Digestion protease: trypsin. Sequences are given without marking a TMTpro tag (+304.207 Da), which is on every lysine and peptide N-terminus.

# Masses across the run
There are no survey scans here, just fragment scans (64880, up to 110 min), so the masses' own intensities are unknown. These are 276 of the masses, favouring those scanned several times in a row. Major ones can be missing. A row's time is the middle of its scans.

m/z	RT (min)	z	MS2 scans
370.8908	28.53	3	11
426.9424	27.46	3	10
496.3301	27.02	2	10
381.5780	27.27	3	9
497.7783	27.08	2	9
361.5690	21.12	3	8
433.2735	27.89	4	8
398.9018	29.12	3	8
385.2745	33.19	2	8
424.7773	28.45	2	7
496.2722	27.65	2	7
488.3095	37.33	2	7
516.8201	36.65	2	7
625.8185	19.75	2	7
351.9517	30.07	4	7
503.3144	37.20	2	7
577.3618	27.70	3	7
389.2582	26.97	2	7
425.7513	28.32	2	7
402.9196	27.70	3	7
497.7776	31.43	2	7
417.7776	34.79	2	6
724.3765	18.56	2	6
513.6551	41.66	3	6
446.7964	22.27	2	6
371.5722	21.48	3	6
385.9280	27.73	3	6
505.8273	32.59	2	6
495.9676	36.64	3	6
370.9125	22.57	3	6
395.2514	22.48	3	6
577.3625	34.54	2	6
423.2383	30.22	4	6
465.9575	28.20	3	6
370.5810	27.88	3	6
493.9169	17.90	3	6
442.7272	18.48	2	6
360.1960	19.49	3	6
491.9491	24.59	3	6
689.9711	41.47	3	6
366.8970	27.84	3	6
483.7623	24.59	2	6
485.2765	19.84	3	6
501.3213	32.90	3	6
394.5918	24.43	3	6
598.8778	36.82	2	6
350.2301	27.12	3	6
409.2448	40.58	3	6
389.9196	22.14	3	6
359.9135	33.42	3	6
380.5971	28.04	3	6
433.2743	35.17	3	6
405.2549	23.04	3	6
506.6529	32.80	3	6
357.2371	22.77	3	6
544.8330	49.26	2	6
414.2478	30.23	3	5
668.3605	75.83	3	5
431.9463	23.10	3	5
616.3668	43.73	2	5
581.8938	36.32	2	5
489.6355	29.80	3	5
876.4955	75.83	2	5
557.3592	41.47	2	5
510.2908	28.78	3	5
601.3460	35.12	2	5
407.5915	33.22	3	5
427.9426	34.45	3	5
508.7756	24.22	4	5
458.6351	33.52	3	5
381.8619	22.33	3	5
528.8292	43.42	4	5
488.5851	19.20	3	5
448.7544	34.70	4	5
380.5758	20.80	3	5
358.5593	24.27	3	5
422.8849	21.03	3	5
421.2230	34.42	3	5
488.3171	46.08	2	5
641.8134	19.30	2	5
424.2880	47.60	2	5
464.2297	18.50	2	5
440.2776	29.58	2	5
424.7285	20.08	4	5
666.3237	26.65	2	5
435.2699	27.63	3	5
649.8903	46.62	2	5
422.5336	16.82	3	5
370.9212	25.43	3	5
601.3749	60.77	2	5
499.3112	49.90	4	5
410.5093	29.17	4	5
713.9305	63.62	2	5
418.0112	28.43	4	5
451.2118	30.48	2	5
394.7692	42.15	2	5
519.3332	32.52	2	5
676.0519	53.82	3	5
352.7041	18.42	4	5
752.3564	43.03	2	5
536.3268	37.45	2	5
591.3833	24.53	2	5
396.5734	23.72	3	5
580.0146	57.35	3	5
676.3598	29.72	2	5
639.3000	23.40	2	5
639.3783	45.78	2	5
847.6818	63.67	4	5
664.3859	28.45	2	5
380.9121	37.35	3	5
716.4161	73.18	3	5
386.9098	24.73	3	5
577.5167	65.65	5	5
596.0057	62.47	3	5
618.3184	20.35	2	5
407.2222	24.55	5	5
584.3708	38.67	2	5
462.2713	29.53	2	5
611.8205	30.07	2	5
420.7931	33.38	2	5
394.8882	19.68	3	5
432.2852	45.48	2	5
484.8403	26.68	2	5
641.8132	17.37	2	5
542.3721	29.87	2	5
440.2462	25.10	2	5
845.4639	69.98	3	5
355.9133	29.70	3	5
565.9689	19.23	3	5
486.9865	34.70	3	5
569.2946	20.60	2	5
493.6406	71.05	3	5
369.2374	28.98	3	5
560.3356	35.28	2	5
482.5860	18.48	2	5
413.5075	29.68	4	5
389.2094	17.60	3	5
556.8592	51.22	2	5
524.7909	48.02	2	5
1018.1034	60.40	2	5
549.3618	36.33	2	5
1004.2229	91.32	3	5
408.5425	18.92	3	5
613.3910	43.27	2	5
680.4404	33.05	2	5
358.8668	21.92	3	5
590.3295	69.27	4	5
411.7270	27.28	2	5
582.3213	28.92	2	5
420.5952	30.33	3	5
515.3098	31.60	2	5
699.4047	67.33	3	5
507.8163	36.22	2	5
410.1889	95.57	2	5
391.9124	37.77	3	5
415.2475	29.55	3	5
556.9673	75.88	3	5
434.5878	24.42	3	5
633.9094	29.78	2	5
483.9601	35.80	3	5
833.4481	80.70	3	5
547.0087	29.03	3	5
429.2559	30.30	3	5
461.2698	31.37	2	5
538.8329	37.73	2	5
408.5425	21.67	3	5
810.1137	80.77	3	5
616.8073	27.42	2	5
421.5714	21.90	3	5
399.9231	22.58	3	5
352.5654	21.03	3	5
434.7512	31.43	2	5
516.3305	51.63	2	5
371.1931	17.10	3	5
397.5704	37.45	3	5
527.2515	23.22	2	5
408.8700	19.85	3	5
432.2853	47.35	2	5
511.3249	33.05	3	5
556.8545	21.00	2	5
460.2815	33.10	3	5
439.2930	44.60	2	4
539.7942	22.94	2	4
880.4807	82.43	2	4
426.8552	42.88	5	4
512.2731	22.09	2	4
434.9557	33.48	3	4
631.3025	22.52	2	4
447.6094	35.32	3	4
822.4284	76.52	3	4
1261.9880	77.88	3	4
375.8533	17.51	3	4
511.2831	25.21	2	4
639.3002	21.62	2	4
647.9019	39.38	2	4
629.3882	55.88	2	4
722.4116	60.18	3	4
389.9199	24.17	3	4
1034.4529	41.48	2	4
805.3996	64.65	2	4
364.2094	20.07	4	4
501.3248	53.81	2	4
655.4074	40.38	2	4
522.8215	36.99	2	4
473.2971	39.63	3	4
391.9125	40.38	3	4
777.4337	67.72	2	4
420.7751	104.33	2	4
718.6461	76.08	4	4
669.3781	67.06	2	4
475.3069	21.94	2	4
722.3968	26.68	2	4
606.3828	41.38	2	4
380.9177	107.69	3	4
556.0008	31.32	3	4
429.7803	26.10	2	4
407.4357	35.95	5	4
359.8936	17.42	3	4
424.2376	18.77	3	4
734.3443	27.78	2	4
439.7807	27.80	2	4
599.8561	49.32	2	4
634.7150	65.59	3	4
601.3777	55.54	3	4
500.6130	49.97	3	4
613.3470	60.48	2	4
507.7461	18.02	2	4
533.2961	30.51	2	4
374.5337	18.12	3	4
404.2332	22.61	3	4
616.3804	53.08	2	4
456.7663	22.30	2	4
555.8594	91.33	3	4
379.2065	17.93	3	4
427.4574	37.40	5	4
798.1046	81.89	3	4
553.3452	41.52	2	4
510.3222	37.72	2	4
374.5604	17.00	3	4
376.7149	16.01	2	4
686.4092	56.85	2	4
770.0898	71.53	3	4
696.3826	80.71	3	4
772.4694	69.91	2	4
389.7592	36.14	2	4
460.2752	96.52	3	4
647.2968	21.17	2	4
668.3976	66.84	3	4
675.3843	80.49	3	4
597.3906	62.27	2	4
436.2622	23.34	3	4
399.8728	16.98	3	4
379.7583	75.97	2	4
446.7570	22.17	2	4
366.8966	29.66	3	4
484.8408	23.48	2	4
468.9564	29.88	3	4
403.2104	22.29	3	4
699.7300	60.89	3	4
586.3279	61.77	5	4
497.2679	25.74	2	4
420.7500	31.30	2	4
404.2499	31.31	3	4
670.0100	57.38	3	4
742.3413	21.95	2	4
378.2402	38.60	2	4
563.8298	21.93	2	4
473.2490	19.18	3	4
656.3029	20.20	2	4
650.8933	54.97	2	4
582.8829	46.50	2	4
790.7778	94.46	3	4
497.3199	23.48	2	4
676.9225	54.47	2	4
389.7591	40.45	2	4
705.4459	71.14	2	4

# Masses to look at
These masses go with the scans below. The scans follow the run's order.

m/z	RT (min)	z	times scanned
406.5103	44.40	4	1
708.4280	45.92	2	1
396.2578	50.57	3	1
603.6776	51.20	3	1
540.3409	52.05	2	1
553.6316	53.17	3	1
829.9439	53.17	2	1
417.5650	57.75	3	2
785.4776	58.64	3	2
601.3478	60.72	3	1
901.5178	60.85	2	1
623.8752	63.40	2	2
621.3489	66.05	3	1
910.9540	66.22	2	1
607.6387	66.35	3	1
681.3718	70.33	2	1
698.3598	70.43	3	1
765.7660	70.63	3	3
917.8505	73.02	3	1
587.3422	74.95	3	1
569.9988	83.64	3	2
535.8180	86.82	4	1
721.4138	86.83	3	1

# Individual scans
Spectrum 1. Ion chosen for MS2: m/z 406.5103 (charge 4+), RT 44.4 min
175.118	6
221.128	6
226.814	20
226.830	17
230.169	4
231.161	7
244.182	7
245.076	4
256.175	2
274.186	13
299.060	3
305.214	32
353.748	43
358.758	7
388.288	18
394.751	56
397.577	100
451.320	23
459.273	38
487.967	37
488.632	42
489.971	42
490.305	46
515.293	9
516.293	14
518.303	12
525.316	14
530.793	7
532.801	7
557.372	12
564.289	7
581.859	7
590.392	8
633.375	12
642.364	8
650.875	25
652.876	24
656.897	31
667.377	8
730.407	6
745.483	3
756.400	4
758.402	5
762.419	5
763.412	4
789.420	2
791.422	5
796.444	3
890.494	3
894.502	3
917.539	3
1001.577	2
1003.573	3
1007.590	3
Peak identities: 451.320 [y_1]; 353.748 [y_3++]; 525.316 [y_6++]; 581.859 [y_7++]; 231.161 [b_1++]; 394.751 [b_4++]; 917.539 [b_5]; 459.273 [b_5++]; 590.392 [y_2-NH3]; 557.372 [b_2-NH3]; 305.214 [intact tag]
Peptide matches:
#1 RIVDEVRK, 0.98

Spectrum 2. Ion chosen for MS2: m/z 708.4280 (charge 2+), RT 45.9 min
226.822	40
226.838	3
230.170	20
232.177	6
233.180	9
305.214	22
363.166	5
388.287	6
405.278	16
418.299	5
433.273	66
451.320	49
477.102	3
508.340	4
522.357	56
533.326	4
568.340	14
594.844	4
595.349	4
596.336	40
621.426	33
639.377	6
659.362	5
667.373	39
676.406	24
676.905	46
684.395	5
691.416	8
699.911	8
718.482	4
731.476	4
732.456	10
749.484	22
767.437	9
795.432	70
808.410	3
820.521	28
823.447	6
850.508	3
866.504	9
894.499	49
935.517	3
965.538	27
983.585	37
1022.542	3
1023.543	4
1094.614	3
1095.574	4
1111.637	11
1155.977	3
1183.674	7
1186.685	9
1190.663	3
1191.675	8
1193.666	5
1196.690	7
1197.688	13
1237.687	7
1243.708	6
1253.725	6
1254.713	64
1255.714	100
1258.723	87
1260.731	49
Peak identities: 451.320 [y_1]; 522.357 [y_2]; 621.426 [y_3]; 749.484 [y_4]; 820.521 [y_5]; 983.585 [y_6]; 433.273 [b_1]; 596.336 [b_2]; 667.373 [b_3]; 795.432 [b_4]; 894.499 [b_5]; 965.538 [b_6]; 731.476 [y_4-H2O]; 732.456 [y_4-NH3]; 405.278 [a_1]; 568.340 [a_2]; 639.377 [a_3]; 767.437 [a_4]; 866.504 [a_5]; 699.911 [prec-NH3++]; 363.166 [internal YAQ]; 305.214 [intact tag]
Peptide matches:
#1 QYAQVAK, 0.99

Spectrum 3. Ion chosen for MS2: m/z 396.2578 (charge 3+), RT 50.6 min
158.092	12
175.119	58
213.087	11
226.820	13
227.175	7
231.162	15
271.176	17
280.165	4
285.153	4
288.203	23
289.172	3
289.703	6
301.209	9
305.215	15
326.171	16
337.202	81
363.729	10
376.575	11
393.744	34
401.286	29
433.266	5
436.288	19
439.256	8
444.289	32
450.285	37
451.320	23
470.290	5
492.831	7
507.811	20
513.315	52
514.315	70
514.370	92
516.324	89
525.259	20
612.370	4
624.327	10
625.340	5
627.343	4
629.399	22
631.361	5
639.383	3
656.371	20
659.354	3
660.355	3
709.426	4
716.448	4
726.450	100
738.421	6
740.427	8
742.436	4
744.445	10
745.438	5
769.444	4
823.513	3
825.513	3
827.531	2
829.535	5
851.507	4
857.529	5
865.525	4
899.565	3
Peak identities: 175.119 [y_1]; 288.203 [y_2]; 401.286 [y_3]; 514.370 [y_4]; 629.399 [y_5]; 726.450 [y_6]; 363.729 [y_6++]; 231.162 [b_1++]; 337.202 [b_3++]; 393.744 [b_4++]; 899.565 [b_5]; 450.285 [b_5++]; 158.092 [y_1-NH3]; 271.176 [y_2-NH3]; 612.370 [y_5-NH3]; 709.426 [y_6-NH3]; 656.371 [b_3-NH3]; 213.087 [internal PD]; 227.175 [internal LI]; 326.171 [internal PDL]; 439.256 [internal PDLI]; 305.215 [intact tag]
Peptide matches:
#1 RPDLIIR, 0.99

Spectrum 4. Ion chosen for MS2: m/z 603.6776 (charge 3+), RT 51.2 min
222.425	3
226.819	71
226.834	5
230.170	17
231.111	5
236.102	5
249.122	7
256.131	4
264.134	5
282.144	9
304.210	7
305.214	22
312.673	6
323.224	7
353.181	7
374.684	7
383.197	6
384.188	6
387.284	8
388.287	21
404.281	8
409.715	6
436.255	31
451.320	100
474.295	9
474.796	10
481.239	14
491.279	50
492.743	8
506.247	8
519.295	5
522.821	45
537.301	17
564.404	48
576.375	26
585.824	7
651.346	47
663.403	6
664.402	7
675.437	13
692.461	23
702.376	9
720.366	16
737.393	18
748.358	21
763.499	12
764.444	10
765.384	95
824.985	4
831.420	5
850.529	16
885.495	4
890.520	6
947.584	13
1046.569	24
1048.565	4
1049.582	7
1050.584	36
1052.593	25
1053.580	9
Peak identities: 451.320 [y_1]; 564.404 [y_2]; 692.461 [y_3]; 763.499 [y_4]; 850.529 [y_5]; 947.584 [y_6]; 474.295 [y_6++]; 522.821 [y_7++]; 436.255 [b_1]; 537.301 [b_2]; 651.346 [b_3]; 765.384 [b_4]; 675.437 [y_3-NH3]; 519.295 [b_2-H2O]; 748.358 [b_4-NH3]; 737.393 [a_4]; 256.131 [internal PSA]; 264.134 [internal PPS-H2O]; 282.144 [internal PPS]; 353.181 [internal PPSA]; 384.188 [internal PSAQ]; 481.239 [internal PPSAQ]; 305.214 [intact tag]; 474.796 [y_6++ isotope]
Peptide matches:
#1 MTNNPPSAQIK, 0.99

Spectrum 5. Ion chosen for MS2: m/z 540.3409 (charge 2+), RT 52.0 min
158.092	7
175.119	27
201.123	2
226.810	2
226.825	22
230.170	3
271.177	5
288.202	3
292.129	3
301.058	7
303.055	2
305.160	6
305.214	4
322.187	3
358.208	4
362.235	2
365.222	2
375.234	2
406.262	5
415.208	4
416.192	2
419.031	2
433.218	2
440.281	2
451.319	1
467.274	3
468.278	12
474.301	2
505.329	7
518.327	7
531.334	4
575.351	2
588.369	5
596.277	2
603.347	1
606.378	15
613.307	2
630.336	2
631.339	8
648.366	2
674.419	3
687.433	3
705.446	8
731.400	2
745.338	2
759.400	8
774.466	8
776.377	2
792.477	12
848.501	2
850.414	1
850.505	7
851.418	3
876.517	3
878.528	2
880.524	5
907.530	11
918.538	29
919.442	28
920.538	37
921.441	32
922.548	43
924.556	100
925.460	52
Peak identities: 175.119 [y_1]; 288.202 [y_2]; 375.234 [y_3]; 474.301 [y_4]; 575.351 [y_5]; 674.419 [y_6]; 406.262 [b_1]; 505.329 [b_2]; 606.378 [b_3]; 705.446 [b_4]; 792.477 [b_5]; 158.092 [y_1-NH3]; 271.177 [y_2-NH3]; 358.208 [y_3-NH3]; 588.369 [b_3-H2O]; 687.433 [b_4-H2O]; 774.466 [b_5-H2O]; 531.334 [prec-H2O++]; 305.214 [intact tag]
Peptide matches:
#1 TVTVSLR, 0.99

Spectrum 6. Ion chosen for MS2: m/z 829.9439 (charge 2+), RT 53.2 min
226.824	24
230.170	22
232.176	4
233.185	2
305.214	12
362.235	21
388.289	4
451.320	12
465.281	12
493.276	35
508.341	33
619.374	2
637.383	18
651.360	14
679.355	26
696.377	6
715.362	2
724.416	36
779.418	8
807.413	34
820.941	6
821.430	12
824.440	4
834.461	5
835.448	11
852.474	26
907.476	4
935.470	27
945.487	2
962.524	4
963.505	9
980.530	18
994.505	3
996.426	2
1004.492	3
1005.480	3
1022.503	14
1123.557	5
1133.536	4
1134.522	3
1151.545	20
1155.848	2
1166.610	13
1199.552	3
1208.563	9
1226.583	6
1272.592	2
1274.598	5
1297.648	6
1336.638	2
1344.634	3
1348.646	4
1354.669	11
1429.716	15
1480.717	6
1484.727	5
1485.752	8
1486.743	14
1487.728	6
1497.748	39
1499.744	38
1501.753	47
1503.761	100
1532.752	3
Peak identities: 451.320 [y_1]; 508.341 [y_2]; 637.383 [y_3]; 724.416 [y_4]; 852.474 [y_5]; 980.530 [y_6]; 1166.610 [y_7]; 1297.648 [y_8]; 362.235 [b_1]; 493.276 [b_2]; 679.355 [b_3]; 807.413 [b_4]; 935.470 [b_5]; 1022.503 [b_6]; 1151.545 [b_7]; 1208.563 [b_8]; 619.374 [y_3-H2O]; 834.461 [y_5-H2O]; 835.448 [y_5-NH3]; 962.524 [y_6-H2O]; 963.505 [y_6-NH3]; 1004.492 [b_6-H2O]; 1005.480 [b_6-NH3]; 1133.536 [b_7-H2O]; 1134.522 [b_7-NH3]; 465.281 [a_2]; 651.360 [a_3]; 779.418 [a_4]; 907.476 [a_5]; 994.505 [a_6]; 1123.557 [a_7]; 820.941 [prec-H2O++]; 821.430 [prec-NH3++]; 305.214 [intact tag]
Peptide matches:
#1 GMWQQSEGK, 0.99

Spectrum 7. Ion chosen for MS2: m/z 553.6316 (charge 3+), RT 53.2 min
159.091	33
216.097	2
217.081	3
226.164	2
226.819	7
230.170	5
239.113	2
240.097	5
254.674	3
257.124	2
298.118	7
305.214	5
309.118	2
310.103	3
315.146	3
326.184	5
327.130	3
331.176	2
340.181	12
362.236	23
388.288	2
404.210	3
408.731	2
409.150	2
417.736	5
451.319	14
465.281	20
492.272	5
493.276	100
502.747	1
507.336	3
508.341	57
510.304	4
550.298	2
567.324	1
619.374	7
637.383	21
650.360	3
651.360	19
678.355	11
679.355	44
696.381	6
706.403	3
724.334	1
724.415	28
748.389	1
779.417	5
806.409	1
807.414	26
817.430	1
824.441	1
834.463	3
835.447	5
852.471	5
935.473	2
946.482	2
The same neutral mass as scan 6, at another charge and at about the same time. The peaks in common include scan 6's b_3, b_4, b_5, y_1, y_2, y_3, y_4 and y_5.
Peak identities: 451.319 [y_1]; 226.164 [y_1++]; 508.341 [y_2]; 254.674 [y_2++]; 637.383 [y_3]; 724.415 [y_4]; 852.471 [y_5]; 362.236 [b_1]; 493.276 [b_2]; 679.355 [b_3]; 807.414 [b_4]; 935.473 [b_5]; 619.374 [y_3-H2O]; 706.403 [y_4-H2O]; 834.463 [y_5-H2O]; 835.447 [y_5-NH3]; 417.736 [y_5-H2O++]; 465.281 [a_2]; 651.360 [a_3]; 779.417 [a_4]; 216.097 [internal QS]; 217.081 [internal SE]; 257.124 [internal QQ]; 315.146 [internal WQ]; 159.091 [imm. W]; 305.214 [intact tag]
Peptide matches:
#1 GMWQQSEGK, 0.99

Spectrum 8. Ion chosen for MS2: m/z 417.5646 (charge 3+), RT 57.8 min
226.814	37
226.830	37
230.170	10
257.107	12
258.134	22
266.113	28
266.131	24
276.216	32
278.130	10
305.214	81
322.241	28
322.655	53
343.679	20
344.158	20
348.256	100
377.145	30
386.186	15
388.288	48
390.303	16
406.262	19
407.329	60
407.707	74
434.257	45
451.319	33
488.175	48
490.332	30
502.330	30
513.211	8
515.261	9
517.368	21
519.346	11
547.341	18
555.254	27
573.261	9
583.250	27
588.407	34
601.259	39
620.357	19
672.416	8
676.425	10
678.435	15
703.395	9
Peak identities: nothing assigned
Peptide matches: none found

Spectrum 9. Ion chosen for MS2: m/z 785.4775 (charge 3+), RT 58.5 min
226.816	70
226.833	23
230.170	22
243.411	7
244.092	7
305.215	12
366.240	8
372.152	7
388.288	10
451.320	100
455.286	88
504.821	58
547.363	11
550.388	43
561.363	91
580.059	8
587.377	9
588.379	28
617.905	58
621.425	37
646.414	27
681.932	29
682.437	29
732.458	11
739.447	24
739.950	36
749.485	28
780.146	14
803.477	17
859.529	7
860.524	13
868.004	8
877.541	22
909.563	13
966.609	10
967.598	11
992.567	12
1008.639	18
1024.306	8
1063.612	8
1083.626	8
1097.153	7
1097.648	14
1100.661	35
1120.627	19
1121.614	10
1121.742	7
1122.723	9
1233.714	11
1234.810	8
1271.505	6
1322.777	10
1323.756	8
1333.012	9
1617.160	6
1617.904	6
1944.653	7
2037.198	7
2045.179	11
Peak identities: 451.320 [y_1]; 550.388 [y_2]; 621.425 [y_3]; 749.485 [y_4]; 877.541 [y_5]; 992.567 [y_6]; 1063.612 [y_7]; 1120.627 [y_8]; 1233.714 [y_9]; 1617.904 [y_13]; 909.563 [b_3]; 455.286 [b_3++]; 1008.639 [b_4]; 504.821 [b_4++]; 561.363 [b_5++]; 1234.810 [b_6]; 617.905 [b_6++]; 646.414 [b_7++]; 681.932 [b_8++]; 739.447 [b_9++]; 803.477 [b_10++]; 732.458 [y_4-NH3]; 860.524 [y_5-NH3]; 244.092 [internal N(deam)Q]; 372.152 [internal N(deam)QQ]; 305.215 [intact tag]; 682.437 [b_8++ isotope]; 739.950 [b_9++ isotope]
Peptide matches:
#1 KGDVIIGAN(deam)QQAVK, 0.99

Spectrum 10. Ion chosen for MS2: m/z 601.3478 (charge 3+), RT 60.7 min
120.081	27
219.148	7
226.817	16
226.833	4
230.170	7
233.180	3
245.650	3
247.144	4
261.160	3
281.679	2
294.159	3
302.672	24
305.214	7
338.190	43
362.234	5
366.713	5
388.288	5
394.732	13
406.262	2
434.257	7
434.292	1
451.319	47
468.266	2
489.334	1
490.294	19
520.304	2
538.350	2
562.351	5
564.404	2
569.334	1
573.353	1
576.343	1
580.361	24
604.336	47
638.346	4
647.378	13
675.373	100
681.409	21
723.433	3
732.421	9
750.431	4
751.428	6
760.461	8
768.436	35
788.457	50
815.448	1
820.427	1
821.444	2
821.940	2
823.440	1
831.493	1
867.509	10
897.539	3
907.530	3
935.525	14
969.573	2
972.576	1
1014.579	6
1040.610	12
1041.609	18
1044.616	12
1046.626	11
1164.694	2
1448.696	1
Peak identities: 451.319 [y_1]; 580.361 [y_2]; 681.409 [y_3]; 768.436 [y_4]; 867.509 [y_5]; 434.257 [y_5++]; 1014.579 [y_6]; 362.234 [b_1]; 490.294 [b_2]; 604.336 [b_3]; 675.373 [b_4]; 788.457 [b_5]; 935.525 [b_6]; 434.292 [y_1-NH3]; 562.351 [y_2-H2O]; 281.679 [y_2-H2O++]; 750.431 [y_4-H2O]; 576.343 [a_3]; 647.378 [a_4]; 760.461 [a_5]; 907.530 [a_6]; 219.148 [internal FV-CO]; 247.144 [internal FV]; 261.160 [internal IF]; 120.081 [imm. F]; 305.214 [intact tag]
Peptide matches:
#1 GQNAIFVSTEK, 0.99

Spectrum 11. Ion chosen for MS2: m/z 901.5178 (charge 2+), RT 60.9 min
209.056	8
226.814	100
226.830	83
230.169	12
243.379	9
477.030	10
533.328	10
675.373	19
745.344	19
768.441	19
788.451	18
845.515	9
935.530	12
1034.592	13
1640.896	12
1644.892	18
The same neutral mass as scan 10, at another charge and at about the same time. Recurring here: scan 10's b_4, b_5, b_6 and y_4.
Peak identities: 768.441 [y_4]; 675.373 [b_4]; 788.451 [b_5]; 935.530 [b_6]; 1034.592 [b_7]
Peptide matches:
#1 GQNAIFVSTEK, 0.90

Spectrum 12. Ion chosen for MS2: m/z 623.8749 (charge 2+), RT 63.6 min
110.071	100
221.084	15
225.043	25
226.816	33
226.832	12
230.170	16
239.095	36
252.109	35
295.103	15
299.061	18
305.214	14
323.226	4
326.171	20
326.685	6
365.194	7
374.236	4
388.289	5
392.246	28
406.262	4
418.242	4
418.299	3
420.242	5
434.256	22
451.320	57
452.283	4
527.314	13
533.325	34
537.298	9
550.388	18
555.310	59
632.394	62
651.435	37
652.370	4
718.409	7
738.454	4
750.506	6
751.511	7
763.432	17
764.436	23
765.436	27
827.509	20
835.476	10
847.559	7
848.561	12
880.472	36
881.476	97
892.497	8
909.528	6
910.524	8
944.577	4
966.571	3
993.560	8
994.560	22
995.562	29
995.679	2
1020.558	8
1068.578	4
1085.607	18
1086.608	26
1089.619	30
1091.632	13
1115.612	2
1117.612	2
Peak identities: nothing assigned
Peptide matches: unassigned
Part of the spectrum fits: EVVMAGQPVTVK, 3+, precursor 622.70. Ions: 451.320 [y_1]; 533.325 [b_2]; 550.388 [y_2]; 632.394 [b_3]; 651.435 [y_3]; 750.506 [y_4]; 763.432 [b_4]; 847.559 [y_5]

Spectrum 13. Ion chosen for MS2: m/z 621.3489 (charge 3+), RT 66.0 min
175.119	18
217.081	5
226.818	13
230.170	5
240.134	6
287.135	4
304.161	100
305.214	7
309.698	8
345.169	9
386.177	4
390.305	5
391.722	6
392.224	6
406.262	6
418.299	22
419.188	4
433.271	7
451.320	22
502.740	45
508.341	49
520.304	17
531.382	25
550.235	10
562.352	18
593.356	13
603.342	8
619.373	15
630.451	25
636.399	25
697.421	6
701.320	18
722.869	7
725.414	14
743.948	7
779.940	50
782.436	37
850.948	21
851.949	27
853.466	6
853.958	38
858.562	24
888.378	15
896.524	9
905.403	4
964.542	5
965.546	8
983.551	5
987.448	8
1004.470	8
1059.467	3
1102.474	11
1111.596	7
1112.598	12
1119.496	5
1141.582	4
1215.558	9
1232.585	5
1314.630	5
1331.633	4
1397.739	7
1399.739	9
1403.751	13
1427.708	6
Peak identities: 175.119 [y_1]; 304.161 [y_2]; 419.188 [y_3]; 345.169 [y_5++]; 905.403 [y_7]; 1004.470 [y_8]; 502.740 [y_8++]; 1119.496 [y_9]; 1232.585 [y_10]; 722.869 [y_12++]; 418.299 [b_1]; 531.382 [b_2]; 630.451 [b_3]; 858.562 [b_5]; 779.940 [b_11++]; 287.135 [y_2-NH3]; 888.378 [y_7-NH3]; 987.448 [y_8-NH3]; 1102.474 [y_9-NH3]; 1215.558 [y_10-NH3]; 1314.630 [y_11-NH3]; 1427.708 [y_12-NH3]; 390.305 [a_1]; 217.081 [internal SE]; 386.177 [internal NRD]; 305.214 [intact tag]
Peptide matches:
#1 IIVIDVSENRDER, 0.99
Further peaks fit a co-eluting peptide: TVGYGLSEIQGK, 3+, precursor 620.70. Ions: 451.320 [y_1]; 508.341 [y_2]; 562.352 [b_3]; 636.399 [y_3]; 725.414 [b_4]; 782.436 [b_5]; 1111.596 [b_8]

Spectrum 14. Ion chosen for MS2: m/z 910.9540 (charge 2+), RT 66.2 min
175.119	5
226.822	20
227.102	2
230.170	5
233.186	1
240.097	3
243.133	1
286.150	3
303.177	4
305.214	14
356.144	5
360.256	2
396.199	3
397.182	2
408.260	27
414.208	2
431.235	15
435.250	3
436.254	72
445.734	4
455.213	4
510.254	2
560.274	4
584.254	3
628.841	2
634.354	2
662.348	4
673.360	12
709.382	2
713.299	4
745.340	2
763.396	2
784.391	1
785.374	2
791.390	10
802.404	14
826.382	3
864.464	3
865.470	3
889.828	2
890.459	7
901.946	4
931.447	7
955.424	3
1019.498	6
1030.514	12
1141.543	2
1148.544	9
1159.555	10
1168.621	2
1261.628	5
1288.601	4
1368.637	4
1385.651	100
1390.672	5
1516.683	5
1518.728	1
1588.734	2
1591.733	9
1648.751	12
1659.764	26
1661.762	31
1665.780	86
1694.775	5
Peak identities: 175.119 [y_1]; 303.177 [y_2]; 431.235 [y_3]; 560.274 [y_4]; 673.360 [y_5]; 802.404 [y_6]; 931.447 [y_7]; 1030.514 [y_8]; 1159.555 [y_9]; 1288.601 [y_10]; 1385.651 [y_11]; 436.254 [b_1]; 662.348 [b_3]; 791.390 [b_4]; 890.459 [b_5]; 1019.498 [b_6]; 1148.544 [b_7]; 1261.628 [b_8]; 1390.672 [b_9]; 1518.728 [b_10]; 286.150 [y_2-NH3]; 414.208 [y_3-NH3]; 784.391 [y_6-H2O]; 785.374 [y_6-NH3]; 1141.543 [y_9-H2O]; 1368.637 [y_11-NH3]; 408.260 [a_1]; 634.354 [a_3]; 763.396 [a_4]; 901.946 [prec-H2O++]; 227.102 [internal PE]; 243.133 [internal EL]; 356.144 [internal PEE]; 455.213 [internal PEEV]; 584.254 [internal PEEVE]; 713.299 [internal PEEVEE]; 305.214 [intact tag]
Peptide matches:
#1 MPEEVEELEQQR, 0.99

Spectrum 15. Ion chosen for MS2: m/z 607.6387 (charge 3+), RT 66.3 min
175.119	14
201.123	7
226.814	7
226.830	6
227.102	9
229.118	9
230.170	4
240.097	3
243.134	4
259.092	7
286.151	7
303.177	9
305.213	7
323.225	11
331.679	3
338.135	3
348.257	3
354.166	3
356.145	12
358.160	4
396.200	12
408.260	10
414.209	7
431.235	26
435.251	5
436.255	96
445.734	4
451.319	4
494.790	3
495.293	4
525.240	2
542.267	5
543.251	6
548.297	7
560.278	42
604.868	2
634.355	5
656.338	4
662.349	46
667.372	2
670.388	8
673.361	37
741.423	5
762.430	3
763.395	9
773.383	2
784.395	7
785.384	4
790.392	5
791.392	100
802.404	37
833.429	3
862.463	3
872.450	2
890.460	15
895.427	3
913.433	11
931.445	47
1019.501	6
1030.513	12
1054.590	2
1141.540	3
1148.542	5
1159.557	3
Same neutral mass as scan 14, in a different charge state and at about the same time. Shared peaks include scan 14's y_2, y_3, y_4, y_5, y_6, y_7, y_8 and y_9.
Peak identities: 175.119 [y_1]; 303.177 [y_2]; 431.235 [y_3]; 560.278 [y_4]; 673.361 [y_5]; 802.404 [y_6]; 931.445 [y_7]; 1030.513 [y_8]; 1159.557 [y_9]; 436.255 [b_1]; 662.349 [b_3]; 791.392 [b_4]; 890.460 [b_5]; 1019.501 [b_6]; 1148.542 [b_7]; 286.151 [y_2-NH3]; 414.209 [y_3-NH3]; 542.267 [y_4-H2O]; 543.251 [y_4-NH3]; 656.338 [y_5-NH3]; 784.395 [y_6-H2O]; 785.384 [y_6-NH3]; 913.433 [y_7-H2O]; 1141.540 [y_9-H2O]; 773.383 [b_4-H2O]; 872.450 [b_5-H2O]; 408.260 [a_1]; 634.355 [a_3]; 763.395 [a_4]; 862.463 [a_5]; 201.123 [internal EV-CO]; 227.102 [internal PE]; 229.118 [internal EV]; 243.134 [internal EL]; 259.092 [internal EE]; 338.135 [internal PEE-H2O]; 356.145 [internal PEE]; 358.160 [internal EEV]; 305.213 [intact tag]
Peptide matches:
#1 MPEEVEELEQQR, 0.99

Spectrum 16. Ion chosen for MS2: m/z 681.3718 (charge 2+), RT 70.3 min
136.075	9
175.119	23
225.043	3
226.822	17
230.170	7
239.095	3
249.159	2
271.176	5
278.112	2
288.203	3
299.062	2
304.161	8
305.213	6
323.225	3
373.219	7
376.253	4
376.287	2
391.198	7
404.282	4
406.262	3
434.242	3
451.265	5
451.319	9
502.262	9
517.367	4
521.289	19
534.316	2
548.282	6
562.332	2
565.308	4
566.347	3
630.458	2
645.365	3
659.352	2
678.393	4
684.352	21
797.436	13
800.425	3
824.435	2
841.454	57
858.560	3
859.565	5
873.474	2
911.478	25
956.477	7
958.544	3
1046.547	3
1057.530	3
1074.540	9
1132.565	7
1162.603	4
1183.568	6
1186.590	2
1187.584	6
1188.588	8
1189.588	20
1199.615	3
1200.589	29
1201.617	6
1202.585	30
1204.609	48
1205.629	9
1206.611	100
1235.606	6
Peak identities: 175.119 [y_1]; 288.203 [y_2]; 451.265 [y_3]; 565.308 [y_4]; 678.393 [y_5]; 841.454 [y_6]; 956.477 [y_7]; 406.262 [b_1]; 521.289 [b_2]; 684.352 [b_3]; 797.436 [b_4]; 911.478 [b_5]; 1074.540 [b_6]; 271.176 [y_2-NH3]; 434.242 [y_3-NH3]; 548.282 [y_4-NH3]; 824.435 [y_6-NH3]; 1046.547 [a_6]; 391.198 [internal YLN]; 136.075 [imm. Y]; 305.213 [intact tag]
Peptide matches:
#1 TDYLNYLR, 0.99

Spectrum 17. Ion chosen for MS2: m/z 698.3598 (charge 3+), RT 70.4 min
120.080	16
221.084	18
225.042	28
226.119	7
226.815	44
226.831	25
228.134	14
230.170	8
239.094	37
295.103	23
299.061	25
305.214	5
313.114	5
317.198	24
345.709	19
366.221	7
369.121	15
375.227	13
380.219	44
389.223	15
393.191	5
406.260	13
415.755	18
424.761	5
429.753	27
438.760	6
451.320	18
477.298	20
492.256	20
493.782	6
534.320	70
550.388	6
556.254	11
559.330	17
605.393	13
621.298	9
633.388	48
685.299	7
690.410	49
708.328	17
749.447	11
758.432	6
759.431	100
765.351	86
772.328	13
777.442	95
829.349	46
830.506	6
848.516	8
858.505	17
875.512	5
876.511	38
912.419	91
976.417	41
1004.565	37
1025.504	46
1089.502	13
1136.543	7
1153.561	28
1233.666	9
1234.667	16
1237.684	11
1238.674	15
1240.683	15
Peak identities: 393.191 [y_3]; 556.254 [y_4]; 685.299 [y_5]; 772.328 [y_6]; 829.349 [y_7]; 976.417 [y_8]; 1089.502 [y_9]; 406.260 [b_1]; 477.298 [b_2]; 534.320 [b_3]; 633.388 [b_4]; 690.410 [b_5]; 777.442 [b_6]; 876.511 [b_7]; 1004.565 [b_8]; 492.256 [y_4-CH4SO]; 621.298 [y_5-CH4SO]; 708.328 [y_6-CH4SO]; 765.351 [y_7-CH4SO]; 912.419 [y_8-CH4SO]; 1025.504 [y_9-CH4SO]; 1153.561 [y_10-CH4SO]; 759.431 [b_6-H2O]; 858.505 [b_7-H2O]; 605.393 [a_4]; 749.447 [a_6]; 848.516 [a_7]; 228.134 [internal VQ]; 120.080 [imm. F]; 305.214 [intact tag]
Peptide matches:
#1 TAGVGSVQLFGSEYAM(ox)R, 0.99

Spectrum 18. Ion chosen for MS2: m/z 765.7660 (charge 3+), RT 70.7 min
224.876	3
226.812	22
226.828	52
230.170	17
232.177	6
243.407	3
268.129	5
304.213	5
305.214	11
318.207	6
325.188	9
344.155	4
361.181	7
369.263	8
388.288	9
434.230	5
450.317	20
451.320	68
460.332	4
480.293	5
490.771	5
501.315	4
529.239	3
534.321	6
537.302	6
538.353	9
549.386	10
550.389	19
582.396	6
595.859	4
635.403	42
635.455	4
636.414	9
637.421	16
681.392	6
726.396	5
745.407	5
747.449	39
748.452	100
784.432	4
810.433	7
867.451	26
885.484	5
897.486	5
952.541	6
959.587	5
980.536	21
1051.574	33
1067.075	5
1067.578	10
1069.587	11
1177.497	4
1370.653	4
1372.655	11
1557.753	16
Peak identities: 451.320 [y_1]; 538.353 [y_2]; 635.403 [y_3]; 318.207 [y_3++]; 959.587 [y_6]; 480.293 [y_6++]; 534.321 [b_2]; 681.392 [b_3]; 810.433 [b_4]; 867.451 [b_5]; 980.536 [b_6]; 1051.574 [b_7]; 952.541 [a_6]; 325.188 [internal PIN]; 305.214 [intact tag]
Peptide matches:
#1 TQFEGLAPTSPINPSK, 0.99

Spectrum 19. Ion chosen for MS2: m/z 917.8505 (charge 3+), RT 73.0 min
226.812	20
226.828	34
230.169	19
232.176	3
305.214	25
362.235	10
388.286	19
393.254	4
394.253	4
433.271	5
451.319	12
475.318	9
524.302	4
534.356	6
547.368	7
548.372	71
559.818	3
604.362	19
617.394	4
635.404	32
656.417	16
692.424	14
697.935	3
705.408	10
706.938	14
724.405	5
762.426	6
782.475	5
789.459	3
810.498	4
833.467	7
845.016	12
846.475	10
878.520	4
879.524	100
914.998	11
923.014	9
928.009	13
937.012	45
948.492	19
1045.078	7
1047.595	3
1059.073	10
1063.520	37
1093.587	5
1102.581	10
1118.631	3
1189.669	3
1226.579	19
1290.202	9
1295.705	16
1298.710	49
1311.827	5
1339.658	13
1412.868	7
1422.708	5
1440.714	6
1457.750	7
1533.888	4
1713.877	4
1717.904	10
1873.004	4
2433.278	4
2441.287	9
Peak identities: 451.319 [y_1]; 548.372 [y_2]; 635.404 [y_3]; 782.475 [y_4]; 879.524 [y_5]; 1311.827 [y_6]; 656.417 [y_6++]; 1412.868 [y_7]; 706.938 [y_7++]; 845.016 [y_9++]; 362.235 [b_1]; 475.318 [b_2]; 604.362 [b_3]; 705.408 [b_4]; 762.426 [b_5]; 833.467 [b_6]; 948.492 [b_7]; 1063.520 [b_8]; 1226.579 [b_9]; 1339.658 [b_10]; 1440.714 [b_11]; 1873.004 [b_12]; 937.012 [b_12++]; 1059.073 [b_14++]; 1102.581 [b_15++]; 617.394 [y_3-H2O]; 697.935 [y_7-H2O++]; 1422.708 [b_11-H2O]; 928.009 [b_12-H2O++]; 1093.587 [b_15-H2O++]; 534.356 [internal TK]; 810.498 [internal YITK]; 305.214 [intact tag]
Peptide matches:
#1 GLETGADDYITKPFSPK, 0.99

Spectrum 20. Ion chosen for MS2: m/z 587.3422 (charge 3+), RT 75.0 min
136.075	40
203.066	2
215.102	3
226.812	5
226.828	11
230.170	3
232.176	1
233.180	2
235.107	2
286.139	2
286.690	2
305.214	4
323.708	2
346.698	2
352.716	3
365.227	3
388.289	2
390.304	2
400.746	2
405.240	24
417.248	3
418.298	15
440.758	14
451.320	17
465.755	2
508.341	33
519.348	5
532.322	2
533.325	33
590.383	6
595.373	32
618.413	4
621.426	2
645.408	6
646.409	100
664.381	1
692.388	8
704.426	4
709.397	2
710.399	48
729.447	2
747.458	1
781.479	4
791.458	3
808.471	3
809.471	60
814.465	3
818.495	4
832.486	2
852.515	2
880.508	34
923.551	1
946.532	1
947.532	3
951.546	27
Peak identities: 451.320 [y_1]; 508.341 [y_2]; 595.373 [y_3]; 710.399 [y_4]; 405.240 [y_5++]; 440.758 [y_6++]; 418.298 [b_1]; 533.325 [b_2]; 646.409 [b_3]; 809.471 [b_4]; 880.508 [b_5]; 951.546 [b_6]; 692.388 [y_4-H2O]; 346.698 [y_4-H2O++]; 791.458 [b_4-H2O]; 390.304 [a_1]; 618.413 [a_3]; 781.479 [a_4]; 852.515 [a_5]; 923.551 [a_6]; 203.066 [internal DS]; 215.102 [internal VD]; 235.107 [internal YA]; 286.139 [internal AVD]; 136.075 [imm. Y]; 305.214 [intact tag]
Peptide matches:
#1 IDIYAAVDSGK, 0.99

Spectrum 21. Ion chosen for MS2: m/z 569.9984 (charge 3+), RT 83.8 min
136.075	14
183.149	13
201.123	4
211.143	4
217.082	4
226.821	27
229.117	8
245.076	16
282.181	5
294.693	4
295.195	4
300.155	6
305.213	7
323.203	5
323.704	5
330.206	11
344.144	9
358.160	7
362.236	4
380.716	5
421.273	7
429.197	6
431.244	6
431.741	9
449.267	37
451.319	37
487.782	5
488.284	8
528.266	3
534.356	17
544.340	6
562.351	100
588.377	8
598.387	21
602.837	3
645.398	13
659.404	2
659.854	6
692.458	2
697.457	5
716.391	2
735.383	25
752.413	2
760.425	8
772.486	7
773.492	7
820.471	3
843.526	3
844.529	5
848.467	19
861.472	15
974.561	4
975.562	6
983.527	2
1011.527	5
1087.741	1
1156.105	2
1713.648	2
Peak identities: 451.319 [y_1]; 598.387 [y_2]; 697.457 [y_3]; 735.383 [b_4]; 848.467 [b_5]; 1011.527 [b_6]; 820.471 [a_5]; 344.144 [internal DDL]; 136.075 [imm. Y]; 305.213 [intact tag]
Peptide matches:
#1 ISDDLYVFK, 0.85

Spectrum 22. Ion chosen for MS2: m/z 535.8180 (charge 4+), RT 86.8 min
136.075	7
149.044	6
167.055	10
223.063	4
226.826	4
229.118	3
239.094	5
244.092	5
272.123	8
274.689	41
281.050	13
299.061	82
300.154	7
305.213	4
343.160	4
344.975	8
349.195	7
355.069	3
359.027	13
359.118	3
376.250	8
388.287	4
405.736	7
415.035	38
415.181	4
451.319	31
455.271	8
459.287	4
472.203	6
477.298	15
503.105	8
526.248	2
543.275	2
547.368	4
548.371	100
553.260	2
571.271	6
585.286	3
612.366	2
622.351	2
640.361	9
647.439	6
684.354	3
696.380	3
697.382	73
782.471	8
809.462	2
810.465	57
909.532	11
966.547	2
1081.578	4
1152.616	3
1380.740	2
Peak identities: 451.319 [y_1]; 548.371 [y_2]; 274.689 [y_2++]; 647.439 [y_3]; 376.250 [b_1]; 477.298 [b_2]; 640.361 [b_3]; 697.382 [b_4]; 810.465 [b_5]; 909.532 [b_6]; 966.547 [b_7]; 1081.578 [b_8]; 1152.616 [b_9]; 1380.740 [b_11]; 459.287 [b_2-H2O]; 622.351 [b_3-H2O]; 612.366 [a_3]; 782.471 [a_5]; 229.118 [internal LD]; 244.092 [internal GDA]; 272.123 [internal VGD]; 300.154 [internal DAL]; 343.160 [internal VGDA]; 415.181 [internal DALD]; 136.075 [imm. Y]; 305.213 [intact tag]
Peptide matches:
#1 ATYGIVGDALDIVPK, 0.99

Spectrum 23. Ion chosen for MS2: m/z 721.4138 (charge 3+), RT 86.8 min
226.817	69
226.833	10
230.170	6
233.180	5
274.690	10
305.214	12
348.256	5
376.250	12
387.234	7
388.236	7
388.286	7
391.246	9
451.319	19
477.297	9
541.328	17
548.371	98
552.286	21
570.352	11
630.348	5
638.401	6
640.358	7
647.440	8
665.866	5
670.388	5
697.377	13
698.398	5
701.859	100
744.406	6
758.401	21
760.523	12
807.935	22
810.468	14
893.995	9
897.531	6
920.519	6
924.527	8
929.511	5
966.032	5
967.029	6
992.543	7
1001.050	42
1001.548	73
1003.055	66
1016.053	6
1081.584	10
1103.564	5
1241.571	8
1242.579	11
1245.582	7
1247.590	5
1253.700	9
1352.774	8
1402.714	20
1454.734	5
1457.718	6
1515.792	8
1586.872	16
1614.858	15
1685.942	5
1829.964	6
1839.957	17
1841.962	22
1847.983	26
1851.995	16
Peak identities: nothing assigned
Peptide matches: none found

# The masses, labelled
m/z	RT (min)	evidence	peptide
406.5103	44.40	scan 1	RIVDEVRK
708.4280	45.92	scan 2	QYAQVAK
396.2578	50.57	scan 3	RPDLIIR
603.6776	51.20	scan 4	MTNNPPSAQIK
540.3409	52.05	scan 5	TVTVSLR
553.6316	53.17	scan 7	GMWQQSEGK
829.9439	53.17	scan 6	GMWQQSEGK
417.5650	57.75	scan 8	unknown
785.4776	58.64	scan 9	KGDVIIGAN(deam)QQAVK
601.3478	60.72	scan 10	GQNAIFVSTEK
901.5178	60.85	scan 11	GQNAIFVSTEK
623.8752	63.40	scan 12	unknown
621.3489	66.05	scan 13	IIVIDVSENRDER
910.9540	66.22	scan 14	MPEEVEELEQQR
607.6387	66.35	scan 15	MPEEVEELEQQR
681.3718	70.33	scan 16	TDYLNYLR
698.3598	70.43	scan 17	TAGVGSVQLFGSEYAM(ox)R
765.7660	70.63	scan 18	TQFEGLAPTSPINPSK
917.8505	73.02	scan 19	GLETGADDYITKPFSPK
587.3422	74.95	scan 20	IDIYAAVDSGK
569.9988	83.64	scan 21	ISDDLYVFK
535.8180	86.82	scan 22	ATYGIVGDALDIVPK
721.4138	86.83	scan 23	unknown